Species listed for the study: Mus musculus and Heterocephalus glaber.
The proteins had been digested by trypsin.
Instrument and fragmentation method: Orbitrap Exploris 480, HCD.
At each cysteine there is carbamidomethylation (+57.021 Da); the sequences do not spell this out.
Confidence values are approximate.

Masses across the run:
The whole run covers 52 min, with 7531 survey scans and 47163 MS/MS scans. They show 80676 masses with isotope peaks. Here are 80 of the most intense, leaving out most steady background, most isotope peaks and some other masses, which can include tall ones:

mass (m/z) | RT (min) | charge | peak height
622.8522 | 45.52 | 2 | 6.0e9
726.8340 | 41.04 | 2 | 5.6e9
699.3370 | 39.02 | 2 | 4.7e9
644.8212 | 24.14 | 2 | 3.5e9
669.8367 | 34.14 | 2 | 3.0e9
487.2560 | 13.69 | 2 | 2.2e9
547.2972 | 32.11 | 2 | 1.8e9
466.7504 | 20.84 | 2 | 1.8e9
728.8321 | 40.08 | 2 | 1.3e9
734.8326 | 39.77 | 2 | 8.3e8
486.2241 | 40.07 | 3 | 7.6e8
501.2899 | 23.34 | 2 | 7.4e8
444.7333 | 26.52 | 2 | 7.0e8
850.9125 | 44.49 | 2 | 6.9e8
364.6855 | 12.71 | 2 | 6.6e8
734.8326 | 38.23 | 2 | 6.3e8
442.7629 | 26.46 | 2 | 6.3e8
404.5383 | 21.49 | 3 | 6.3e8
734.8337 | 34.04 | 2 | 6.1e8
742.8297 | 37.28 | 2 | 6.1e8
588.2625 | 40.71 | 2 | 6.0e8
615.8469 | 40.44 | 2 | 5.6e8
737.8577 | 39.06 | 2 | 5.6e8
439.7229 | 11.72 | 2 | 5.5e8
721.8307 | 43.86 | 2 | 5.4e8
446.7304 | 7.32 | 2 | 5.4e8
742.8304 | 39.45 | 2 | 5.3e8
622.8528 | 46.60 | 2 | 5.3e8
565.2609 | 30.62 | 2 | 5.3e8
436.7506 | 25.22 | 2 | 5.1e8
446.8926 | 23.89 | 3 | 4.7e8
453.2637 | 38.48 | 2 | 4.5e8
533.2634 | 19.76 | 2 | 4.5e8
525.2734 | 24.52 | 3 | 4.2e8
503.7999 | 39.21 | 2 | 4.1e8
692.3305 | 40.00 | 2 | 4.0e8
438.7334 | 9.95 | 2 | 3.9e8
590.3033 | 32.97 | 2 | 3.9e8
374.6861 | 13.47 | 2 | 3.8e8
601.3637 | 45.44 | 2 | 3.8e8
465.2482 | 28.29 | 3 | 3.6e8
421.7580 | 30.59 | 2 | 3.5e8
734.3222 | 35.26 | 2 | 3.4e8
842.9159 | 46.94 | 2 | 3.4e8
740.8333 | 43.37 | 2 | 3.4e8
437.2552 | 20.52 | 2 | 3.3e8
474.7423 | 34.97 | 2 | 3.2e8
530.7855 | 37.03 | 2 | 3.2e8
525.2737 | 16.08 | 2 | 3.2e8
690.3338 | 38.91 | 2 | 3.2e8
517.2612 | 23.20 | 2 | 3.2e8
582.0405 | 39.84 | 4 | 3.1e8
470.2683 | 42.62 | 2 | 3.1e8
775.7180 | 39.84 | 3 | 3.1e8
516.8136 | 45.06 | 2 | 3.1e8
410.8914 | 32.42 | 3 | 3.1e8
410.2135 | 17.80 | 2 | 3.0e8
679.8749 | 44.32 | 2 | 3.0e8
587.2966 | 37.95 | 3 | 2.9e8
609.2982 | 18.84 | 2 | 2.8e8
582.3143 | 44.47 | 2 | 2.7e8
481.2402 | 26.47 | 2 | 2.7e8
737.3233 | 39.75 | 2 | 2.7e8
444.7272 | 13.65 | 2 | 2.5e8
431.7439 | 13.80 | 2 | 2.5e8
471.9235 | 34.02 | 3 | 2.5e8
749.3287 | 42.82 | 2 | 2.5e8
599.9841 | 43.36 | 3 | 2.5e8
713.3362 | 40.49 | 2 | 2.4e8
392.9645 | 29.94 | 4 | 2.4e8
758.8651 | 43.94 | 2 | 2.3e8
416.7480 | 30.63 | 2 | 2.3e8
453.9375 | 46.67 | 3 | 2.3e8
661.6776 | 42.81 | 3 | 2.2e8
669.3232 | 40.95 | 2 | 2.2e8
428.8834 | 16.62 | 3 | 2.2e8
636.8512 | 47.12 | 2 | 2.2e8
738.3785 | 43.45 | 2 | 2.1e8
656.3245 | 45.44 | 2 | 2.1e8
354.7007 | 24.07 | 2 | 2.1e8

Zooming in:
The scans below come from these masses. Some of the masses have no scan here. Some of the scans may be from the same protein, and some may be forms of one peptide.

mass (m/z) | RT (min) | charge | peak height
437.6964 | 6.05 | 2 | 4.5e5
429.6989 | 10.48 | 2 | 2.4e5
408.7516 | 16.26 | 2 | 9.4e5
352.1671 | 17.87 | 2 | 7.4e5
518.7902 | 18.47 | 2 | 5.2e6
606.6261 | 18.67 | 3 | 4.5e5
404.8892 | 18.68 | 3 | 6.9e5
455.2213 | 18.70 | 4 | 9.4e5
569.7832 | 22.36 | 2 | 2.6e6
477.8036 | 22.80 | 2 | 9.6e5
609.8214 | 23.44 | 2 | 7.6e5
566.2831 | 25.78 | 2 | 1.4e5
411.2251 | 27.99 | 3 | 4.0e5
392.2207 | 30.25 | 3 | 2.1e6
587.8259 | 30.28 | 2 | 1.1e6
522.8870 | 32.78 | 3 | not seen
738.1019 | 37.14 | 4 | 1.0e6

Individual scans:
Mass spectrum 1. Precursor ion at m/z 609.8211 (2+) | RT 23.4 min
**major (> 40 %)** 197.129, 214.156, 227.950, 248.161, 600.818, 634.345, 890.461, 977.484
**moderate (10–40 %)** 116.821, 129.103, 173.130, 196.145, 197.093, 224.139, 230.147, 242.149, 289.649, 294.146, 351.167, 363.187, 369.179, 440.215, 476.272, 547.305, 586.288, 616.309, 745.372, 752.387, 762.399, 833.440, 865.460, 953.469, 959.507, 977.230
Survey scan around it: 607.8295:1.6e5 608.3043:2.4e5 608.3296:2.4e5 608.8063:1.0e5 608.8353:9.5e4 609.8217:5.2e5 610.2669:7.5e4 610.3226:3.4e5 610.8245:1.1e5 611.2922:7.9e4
Assigned peaks:
- 129.10: y1-H2O
- 214.16: a2
- 224.14: b2-H2O
- 230.15: y2-H2O
- 242.15: b2
- 248.16: y2
- 363.19: y3
- 369.18: b4-NH3
- 440.22: b5-NH3
- 476.27: y4
- 547.31: y5
- 600.82: precursor-H2O++
- 634.35: y6
- 745.37: y7-NH3
- 762.40: y7
- 833.44: y8
- 890.46: y9
- 953.47: b10-H2O
- 977.48: y10
Matches:
#1 QLSGAQSALDTK	confident, 99%
Protein: 3-beta-hydroxysteroid-Delta(8), Delta(7)-isomerase (GW7_20069, G5BJH2, Heterocephalus glaber)

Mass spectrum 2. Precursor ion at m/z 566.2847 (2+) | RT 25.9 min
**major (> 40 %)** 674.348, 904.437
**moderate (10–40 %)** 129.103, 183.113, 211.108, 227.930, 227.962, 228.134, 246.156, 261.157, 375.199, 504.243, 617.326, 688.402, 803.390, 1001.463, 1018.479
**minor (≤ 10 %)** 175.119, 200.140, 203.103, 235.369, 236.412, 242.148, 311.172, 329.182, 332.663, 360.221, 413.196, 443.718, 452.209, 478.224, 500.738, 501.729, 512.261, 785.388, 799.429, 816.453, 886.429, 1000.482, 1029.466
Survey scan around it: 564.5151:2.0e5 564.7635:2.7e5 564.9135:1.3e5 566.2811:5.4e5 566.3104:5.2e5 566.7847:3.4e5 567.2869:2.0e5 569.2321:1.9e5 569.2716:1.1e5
Assigned peaks:
- 175.12: y1
- 200.14: a2
- 211.11: b2-NH3
- 228.13: b2
- 246.16: y2
- 311.17: b3-H2O
- 329.18: b3
- 375.20: y3
- 443.72: y8-H2O++
- 500.74: y9-H2O++
- 504.24: y4
- 617.33: y5
- 674.35: y6
- 803.39: y7
- 904.44: y8
- 1001.46: y9-NH3
- 1018.48: y9
Matches:
#1 LNTEGLEEAR	confident, 99%
Protein: Phosphoglycerate mutase (Bpgm, G5BS20, Heterocephalus glaber)

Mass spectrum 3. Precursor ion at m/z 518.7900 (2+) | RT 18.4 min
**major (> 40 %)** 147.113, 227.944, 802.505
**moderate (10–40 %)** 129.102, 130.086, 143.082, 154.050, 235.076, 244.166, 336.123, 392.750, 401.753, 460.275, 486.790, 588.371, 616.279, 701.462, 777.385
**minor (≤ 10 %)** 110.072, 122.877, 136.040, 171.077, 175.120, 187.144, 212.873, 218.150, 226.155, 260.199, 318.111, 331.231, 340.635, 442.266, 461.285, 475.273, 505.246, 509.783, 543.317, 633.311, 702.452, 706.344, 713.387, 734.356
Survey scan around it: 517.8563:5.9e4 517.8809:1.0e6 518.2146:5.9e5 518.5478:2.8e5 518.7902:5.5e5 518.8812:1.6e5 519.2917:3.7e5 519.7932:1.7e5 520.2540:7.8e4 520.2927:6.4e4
Assigned peaks:
- 129.10: y1-H2O
- 130.09: y1-NH3
- 147.11: y1
- 171.08: b2-CH4SO
- 235.08: b2
- 260.20: y2
- 318.11: b3-H2O
- 331.23: y3
- 336.12: b3
- 392.75: y7-H2O++
- 401.75: y7++
- 442.27: y4-H2O
- 460.28: y4
- 475.27: y8++
- 486.79: precursor-CH4SO++
- 509.78: precursor-H2O++
- 588.37: y5
- 701.46: y6
- 706.34: b6
- 713.39: b7-CH4SO
- 777.39: b7
- 802.51: y7
Matches:
#1 SM(+15.99)TLKEAIK	confident, 99%
Protein: Proteasome subunit alpha type-5 (Psma5, Q9Z2U1, Mus musculus)

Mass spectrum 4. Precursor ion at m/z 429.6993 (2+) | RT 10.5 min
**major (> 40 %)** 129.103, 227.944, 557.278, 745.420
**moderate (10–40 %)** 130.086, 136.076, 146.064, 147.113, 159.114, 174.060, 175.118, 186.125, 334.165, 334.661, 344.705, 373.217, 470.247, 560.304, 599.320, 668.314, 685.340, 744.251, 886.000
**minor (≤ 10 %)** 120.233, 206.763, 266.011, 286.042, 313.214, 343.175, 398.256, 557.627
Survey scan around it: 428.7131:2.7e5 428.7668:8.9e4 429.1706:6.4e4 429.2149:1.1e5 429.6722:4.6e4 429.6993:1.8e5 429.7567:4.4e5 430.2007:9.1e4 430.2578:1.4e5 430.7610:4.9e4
Assigned peaks:
- 146.06: a1
- 174.06: b1
- 175.12: y1
- 334.17: y6-H2O++
- 334.66: y6-NH3++
- 343.18: y6++
- 470.25: y4
- 557.28: y5
- 668.31: y6-NH3
- 685.34: y6
Matches:
#1 (+42.01)-MQSSAHR	confident, 98%
Protein: 3-beta-hydroxysteroid-Delta(8), Delta(7)-isomerase (GW7_20069, G5BJH2, Heterocephalus glaber)

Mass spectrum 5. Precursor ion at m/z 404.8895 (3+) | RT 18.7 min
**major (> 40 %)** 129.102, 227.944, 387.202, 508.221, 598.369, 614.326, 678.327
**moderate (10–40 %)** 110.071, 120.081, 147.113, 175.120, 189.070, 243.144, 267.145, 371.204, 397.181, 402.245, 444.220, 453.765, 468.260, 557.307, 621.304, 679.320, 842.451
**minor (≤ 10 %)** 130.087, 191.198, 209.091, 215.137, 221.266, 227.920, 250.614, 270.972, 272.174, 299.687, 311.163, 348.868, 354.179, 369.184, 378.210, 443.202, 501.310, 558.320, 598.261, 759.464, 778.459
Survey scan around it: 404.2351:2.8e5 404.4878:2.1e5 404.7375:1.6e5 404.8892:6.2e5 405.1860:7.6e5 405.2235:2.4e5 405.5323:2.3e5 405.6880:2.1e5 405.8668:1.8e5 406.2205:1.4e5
Assigned peaks:
- 175.12: y1
- 243.14: b2
- 299.69: y5++
- 354.18: b3-NH3
- 371.20: b3
- 402.25: y3
- 468.26: b4
- 501.31: y4
- 598.26: b5-NH3
- 598.37: y5
- 778.46: y7-CH4SO
- 842.45: y7
Matches:
#1 NKQPM(+15.99)PVNIR	confident, 99%
Protein: Chromatin target of PRMT1 protein (Chtop, Q9CY57, Mus musculus)

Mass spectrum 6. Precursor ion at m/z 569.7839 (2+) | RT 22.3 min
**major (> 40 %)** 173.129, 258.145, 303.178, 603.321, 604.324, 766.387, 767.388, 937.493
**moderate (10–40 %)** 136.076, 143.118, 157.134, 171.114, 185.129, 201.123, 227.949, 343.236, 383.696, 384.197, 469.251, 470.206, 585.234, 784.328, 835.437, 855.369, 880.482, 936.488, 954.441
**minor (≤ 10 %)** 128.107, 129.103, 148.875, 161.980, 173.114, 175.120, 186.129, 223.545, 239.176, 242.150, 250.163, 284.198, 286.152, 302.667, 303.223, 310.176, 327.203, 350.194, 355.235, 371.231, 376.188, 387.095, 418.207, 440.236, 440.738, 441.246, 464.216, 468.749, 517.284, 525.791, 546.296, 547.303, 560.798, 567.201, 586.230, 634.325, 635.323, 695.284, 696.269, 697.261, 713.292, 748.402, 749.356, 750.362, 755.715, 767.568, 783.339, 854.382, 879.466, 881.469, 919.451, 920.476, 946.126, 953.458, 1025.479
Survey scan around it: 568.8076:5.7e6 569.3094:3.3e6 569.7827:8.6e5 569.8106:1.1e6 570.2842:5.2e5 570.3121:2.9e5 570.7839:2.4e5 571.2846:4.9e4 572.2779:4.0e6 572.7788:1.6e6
Assigned peaks: -
Matches: unknown
Seems to contain ions of: SLGLYGKDQR (2+, m/z 568.81): y1 175.12, b2 201.12, b3 258.15, y2 303.18, b4 371.23, y3 418.21, y4 546.30, y5 603.32, y6 766.39, y7 879.47, y8 936.49

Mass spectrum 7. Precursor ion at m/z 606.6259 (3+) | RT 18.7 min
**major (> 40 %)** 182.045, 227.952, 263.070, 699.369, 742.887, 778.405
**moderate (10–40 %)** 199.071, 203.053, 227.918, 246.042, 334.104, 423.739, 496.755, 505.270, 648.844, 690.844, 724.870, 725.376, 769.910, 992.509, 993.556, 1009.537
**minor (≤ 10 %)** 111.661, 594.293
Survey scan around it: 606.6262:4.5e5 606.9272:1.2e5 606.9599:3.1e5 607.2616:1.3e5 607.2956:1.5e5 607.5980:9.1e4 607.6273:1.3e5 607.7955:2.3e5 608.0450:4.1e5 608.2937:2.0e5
Assigned peaks:
- 199.07: b2-CH4SO
- 263.07: b2
- 334.10: b3
- 496.76: y8-NH3++
- 505.27: y8++
- 648.84: y11++
- 699.37: y12++
- 742.89: y13++
- 778.41: y14++
- 992.51: y8-NH3
- 1009.54: y8
Matches:
#1 DM(+15.99)ASTSTVPSHPYRPR	fairly confident, 90%
Protein: 3-beta-hydroxysteroid-Delta(8), Delta(7)-isomerase (GW7_20069, G5BJH2, Heterocephalus glaber)

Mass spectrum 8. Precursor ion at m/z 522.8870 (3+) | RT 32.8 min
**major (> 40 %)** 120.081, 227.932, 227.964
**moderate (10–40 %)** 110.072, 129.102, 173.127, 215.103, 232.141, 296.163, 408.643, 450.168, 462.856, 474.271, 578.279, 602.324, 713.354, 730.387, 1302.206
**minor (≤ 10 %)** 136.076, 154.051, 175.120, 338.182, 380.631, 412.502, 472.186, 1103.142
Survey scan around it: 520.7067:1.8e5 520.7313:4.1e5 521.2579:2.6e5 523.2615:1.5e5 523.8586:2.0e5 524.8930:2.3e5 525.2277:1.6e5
Assigned peaks: -
Matches: no confident match

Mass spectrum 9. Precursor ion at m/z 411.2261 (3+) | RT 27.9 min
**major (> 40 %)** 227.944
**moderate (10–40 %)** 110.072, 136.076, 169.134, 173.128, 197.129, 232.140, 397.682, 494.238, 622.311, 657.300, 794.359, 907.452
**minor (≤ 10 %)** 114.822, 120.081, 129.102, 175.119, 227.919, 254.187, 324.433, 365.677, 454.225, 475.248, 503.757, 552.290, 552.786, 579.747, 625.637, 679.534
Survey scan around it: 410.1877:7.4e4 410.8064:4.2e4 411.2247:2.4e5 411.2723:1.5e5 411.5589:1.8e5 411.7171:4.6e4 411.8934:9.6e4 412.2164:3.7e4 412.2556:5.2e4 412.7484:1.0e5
Assigned peaks:
- 110.07: imm H
- 120.08: imm F
- 136.08: imm Y
- 169.13: int. PV-CO
- 175.12: y1
- 197.13: int. PV
- 232.14: y2
- 397.68: y6++
- 454.23: y7++
- 494.24: y4
- 503.76: y8++
- 552.29: y9++
- 657.30: y5
- 794.36: y6
- 907.45: y7
Matches:
#1 KPVLHYFDGR	confident, 99%
Protein: Glutathione S-transferase A3 (Gsta3, P30115, Mus musculus)

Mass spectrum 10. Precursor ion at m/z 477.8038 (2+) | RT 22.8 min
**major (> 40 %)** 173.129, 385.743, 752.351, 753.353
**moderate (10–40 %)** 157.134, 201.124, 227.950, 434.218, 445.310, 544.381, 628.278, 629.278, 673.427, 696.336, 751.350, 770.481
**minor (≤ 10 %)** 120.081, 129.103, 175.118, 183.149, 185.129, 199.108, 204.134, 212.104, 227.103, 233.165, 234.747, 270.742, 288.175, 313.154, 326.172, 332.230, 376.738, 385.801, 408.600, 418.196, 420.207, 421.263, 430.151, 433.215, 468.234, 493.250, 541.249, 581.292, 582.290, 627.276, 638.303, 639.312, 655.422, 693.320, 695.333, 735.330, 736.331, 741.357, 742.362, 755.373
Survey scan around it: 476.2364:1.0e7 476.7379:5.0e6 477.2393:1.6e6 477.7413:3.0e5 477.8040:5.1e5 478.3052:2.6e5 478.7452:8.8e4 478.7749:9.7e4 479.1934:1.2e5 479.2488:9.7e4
Assigned peaks:
- 129.10: y1-H2O
- 157.13: a2
- 185.13: b2
- 204.13: y2
- 326.17: int. PEV
- 332.23: y3
- 376.74: y7-H2O++
- 385.74: y7++
- 421.26: y8++
- 445.31: y4
- 544.38: y5
- 655.42: y6-H2O
- 673.43: y6
- 770.48: y7
Matches:
#1 IAPEVLKGK	confident, 99%
Protein: Phosphoglycerate mutase (Bpgm, G5BS20, Heterocephalus glaber)

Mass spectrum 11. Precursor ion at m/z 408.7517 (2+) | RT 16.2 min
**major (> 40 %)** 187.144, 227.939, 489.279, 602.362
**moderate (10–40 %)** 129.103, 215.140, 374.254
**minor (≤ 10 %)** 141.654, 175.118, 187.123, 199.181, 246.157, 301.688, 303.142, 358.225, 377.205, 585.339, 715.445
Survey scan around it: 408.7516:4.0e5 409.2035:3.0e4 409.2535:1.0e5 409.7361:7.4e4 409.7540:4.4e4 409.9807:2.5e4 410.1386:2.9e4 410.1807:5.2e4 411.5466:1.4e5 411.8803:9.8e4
Assigned peaks:
- 175.12: y1
- 187.14: a2
- 215.14: b2
- 246.16: y2
- 301.69: y5++
- 358.23: y6++
- 374.25: y3
- 489.28: y4
- 585.34: y5-NH3
- 602.36: y5
- 715.45: y6
Matches:
#1 TLIDKAR	confident, 99%
Protein: Proteasome subunit alpha type-5 (Psma5, Q9Z2U1, Mus musculus)

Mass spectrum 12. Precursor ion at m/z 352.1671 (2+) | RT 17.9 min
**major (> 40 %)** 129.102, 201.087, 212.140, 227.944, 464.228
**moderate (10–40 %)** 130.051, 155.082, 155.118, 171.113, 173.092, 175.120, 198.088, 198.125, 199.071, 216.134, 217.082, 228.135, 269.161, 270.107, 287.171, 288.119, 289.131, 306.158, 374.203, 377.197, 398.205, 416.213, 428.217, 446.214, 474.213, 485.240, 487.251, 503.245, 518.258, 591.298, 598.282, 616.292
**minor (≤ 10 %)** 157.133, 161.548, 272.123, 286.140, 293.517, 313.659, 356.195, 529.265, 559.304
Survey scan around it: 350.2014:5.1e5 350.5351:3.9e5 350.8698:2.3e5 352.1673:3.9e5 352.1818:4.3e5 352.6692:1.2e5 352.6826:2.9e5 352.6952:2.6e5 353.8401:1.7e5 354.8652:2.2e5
Assigned peaks: -
Matches: none found

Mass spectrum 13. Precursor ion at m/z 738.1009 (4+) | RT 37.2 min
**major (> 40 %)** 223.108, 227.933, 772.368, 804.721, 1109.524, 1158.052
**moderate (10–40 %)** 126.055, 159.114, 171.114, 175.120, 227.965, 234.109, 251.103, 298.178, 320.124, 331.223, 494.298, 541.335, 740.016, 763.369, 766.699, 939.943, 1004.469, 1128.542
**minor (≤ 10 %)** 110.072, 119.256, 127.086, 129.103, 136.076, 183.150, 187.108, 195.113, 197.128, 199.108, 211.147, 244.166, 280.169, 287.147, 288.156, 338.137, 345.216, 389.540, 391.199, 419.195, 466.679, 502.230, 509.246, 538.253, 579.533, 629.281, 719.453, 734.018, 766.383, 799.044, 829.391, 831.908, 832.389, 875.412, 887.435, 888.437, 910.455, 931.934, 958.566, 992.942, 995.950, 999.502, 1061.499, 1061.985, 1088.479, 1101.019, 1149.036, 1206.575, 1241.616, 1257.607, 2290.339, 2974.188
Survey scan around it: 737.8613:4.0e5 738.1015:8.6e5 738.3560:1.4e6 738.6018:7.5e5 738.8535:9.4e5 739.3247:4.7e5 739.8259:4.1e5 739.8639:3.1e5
Assigned peaks:
- 110.07: imm H
- 136.08: imm Y
- 159.11: int. SV-CO
- 171.11: int. TP-CO
- 175.12: y1
- 183.15: int. PI-CO
- 187.11: int. SV
- 195.11: int. PP
- 199.11: int. TP
- 211.15: int. PI
- 223.11: a2
- 251.10: b2
- 280.17: int. VTP-H2O
- 288.16: int. SVT
- 298.18: int. VTP
- 320.12: b3-H2O
- 331.22: y2
- 338.14: b3
- 391.20: int. IYN
- 419.20: b4-H2O
- 509.25: y11+++
- 538.25: b5
- 740.02: y17+++
- 763.37: y11++
- 772.37: y18+++
- 804.72: y19+++
- 831.91: y12++
- 875.41: y13++
- 939.94: y14++
- 995.95: y15-NH3++
- 1004.47: y15++
- 1101.02: y17-NH3++
- 1109.52: y17++
- 1149.04: y18-H2O++
- 1158.05: y18++
- 1206.58: y19++
Matches:
#1 SYSVTPPPIEESHPYYHEIYNDRR	confident, 99%
Protein: Phosphoglycerate mutase (Bpgm, G5BS20, Heterocephalus glaber)

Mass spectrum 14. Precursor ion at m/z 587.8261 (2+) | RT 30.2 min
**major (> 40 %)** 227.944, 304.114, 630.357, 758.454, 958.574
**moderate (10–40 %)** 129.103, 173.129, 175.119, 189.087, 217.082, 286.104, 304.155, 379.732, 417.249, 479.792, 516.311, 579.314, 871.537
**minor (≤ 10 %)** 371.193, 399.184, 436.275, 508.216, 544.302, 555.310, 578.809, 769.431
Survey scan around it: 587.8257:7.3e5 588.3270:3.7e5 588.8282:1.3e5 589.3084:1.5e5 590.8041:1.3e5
Assigned peaks:
- 175.12: y1
- 189.09: a2
- 217.08: b2
- 286.10: b3-H2O
- 304.11: b3
- 371.19: b7-NH3++
- 379.73: y6++
- 399.18: b4-H2O
- 417.25: y3
- 436.28: y7++
- 479.79: y8++
- 516.31: y4
- 544.30: y9++
- 578.81: precursor-H2O++
- 579.31: precursor-NH3++
- 630.36: y5
- 758.45: y6
- 871.54: y7
- 958.57: y8
Matches:
#1 SESLKNVLER	confident, 99%
Protein: Phosphoglycerate mutase (Bpgm, G5BS20, Heterocephalus glaber)

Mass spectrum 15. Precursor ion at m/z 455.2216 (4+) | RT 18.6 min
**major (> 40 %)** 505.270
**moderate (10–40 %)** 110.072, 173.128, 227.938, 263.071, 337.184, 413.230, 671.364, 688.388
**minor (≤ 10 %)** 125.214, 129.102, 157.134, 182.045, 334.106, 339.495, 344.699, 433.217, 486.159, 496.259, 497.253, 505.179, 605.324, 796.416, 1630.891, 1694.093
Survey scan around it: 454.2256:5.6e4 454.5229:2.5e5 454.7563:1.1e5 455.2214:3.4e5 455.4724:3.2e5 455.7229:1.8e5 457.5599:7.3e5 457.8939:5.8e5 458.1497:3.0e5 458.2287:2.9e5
The same neutral mass as scan 7, at another charge and at about the same time. Shared peaks include that scan's b2, b3 and y8++.
Assigned peaks:
- 110.07: imm H
- 263.07: b2
- 334.11: b3
- 337.18: y8+++
- 344.70: y5++
- 413.23: y6++
- 496.26: y8-H2O++
- 505.27: y8++
- 605.32: y10++
- 671.36: y5-NH3
- 688.39: y5
Matches:
#1 DM(+15.99)ASTSTVPSHPYRPR	fairly confident, 90%
Protein: 3-beta-hydroxysteroid-Delta(8), Delta(7)-isomerase (GW7_20069, G5BJH2, Heterocephalus glaber)

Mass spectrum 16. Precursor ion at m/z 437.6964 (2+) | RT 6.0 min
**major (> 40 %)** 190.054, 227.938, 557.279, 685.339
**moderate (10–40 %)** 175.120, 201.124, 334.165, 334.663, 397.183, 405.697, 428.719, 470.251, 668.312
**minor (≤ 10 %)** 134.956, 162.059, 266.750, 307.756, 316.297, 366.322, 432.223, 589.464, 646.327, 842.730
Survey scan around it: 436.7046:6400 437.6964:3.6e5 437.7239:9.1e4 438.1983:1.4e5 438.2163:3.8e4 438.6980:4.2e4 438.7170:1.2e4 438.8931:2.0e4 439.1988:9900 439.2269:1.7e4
Against scan 4, this peptide measures about 15.99 Da heavier. Shared peaks include scan 4's y1, y4, y5 and y6. Shifted by that mass: scan 4's b1 to 190.05.
Assigned peaks:
- 162.06: a1
- 175.12: y1
- 190.05: b1
- 334.17: y6-H2O++
- 334.66: y6-NH3++
- 405.70: precursor-CH4SO++
- 470.25: y4
- 557.28: y5
- 668.31: y6-NH3
- 685.34: y6
Matches:
#1 (+42.01)-M(+15.99)QSSAHR	confident, 99%
Protein: 3-beta-hydroxysteroid-Delta(8), Delta(7)-isomerase (GW7_20069, G5BJH2, Heterocephalus glaber)

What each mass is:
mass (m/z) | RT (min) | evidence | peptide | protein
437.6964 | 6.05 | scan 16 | (+42.01)-M(+15.99)QSSAHR | 3-beta-hydroxysteroid-Delta(8), Delta(7)-isomerase (G5BJH2)
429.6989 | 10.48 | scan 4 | (+42.01)-MQSSAHR | 3-beta-hydroxysteroid-Delta(8), Delta(7)-isomerase (G5BJH2)
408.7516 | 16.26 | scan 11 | TLIDKAR | Psma5
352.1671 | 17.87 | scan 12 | unassigned | -
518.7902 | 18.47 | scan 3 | SM(+15.99)TLKEAIK | Psma5
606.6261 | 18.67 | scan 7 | DM(+15.99)ASTSTVPSHPYRPR | 3-beta-hydroxysteroid-Delta(8), Delta(7)-isomerase (G5BJH2)
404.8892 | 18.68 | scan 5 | NKQPM(+15.99)PVNIR | Chtop
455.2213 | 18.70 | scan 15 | DM(+15.99)ASTSTVPSHPYRPR | 3-beta-hydroxysteroid-Delta(8), Delta(7)-isomerase (G5BJH2)
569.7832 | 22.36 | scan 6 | unassigned | -
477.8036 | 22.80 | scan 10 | IAPEVLKGK | Bpgm
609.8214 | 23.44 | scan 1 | QLSGAQSALDTK | 3-beta-hydroxysteroid-Delta(8), Delta(7)-isomerase (G5BJH2)
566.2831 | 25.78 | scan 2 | LNTEGLEEAR | Bpgm
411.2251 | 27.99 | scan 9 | KPVLHYFDGR | Gsta3
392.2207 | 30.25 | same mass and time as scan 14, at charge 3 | SESLKNVLER | Bpgm
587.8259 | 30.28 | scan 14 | SESLKNVLER | Bpgm
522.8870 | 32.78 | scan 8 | unassigned | -
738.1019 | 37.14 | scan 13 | SYSVTPPPIEESHPYYHEIYNDRR | Bpgm

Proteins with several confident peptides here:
- Scans 1, 4, 7, 15 and 16: 3 peptides of 3-beta-hydroxysteroid-Delta(8), Delta(7)-isomerase (GW7_20069, G5BJH2, Heterocephalus glaber). These scans cover residues 1-23 and 238-249 of its 258 residues.
- Scans 2, 10, 13 and 14: 4 peptides of Phosphoglycerate mutase (Bpgm, G5BS20, Heterocephalus glaber). These scans cover residues 30-39, 118-141, 155-164 and 173-181 of its 259 residues.
- Scans 3 and 11: 2 peptides of Proteasome subunit alpha type-5 (Psma5, Q9Z2U1, Mus musculus). These scans cover residues 87-93 and 188-196 of its 241 residues.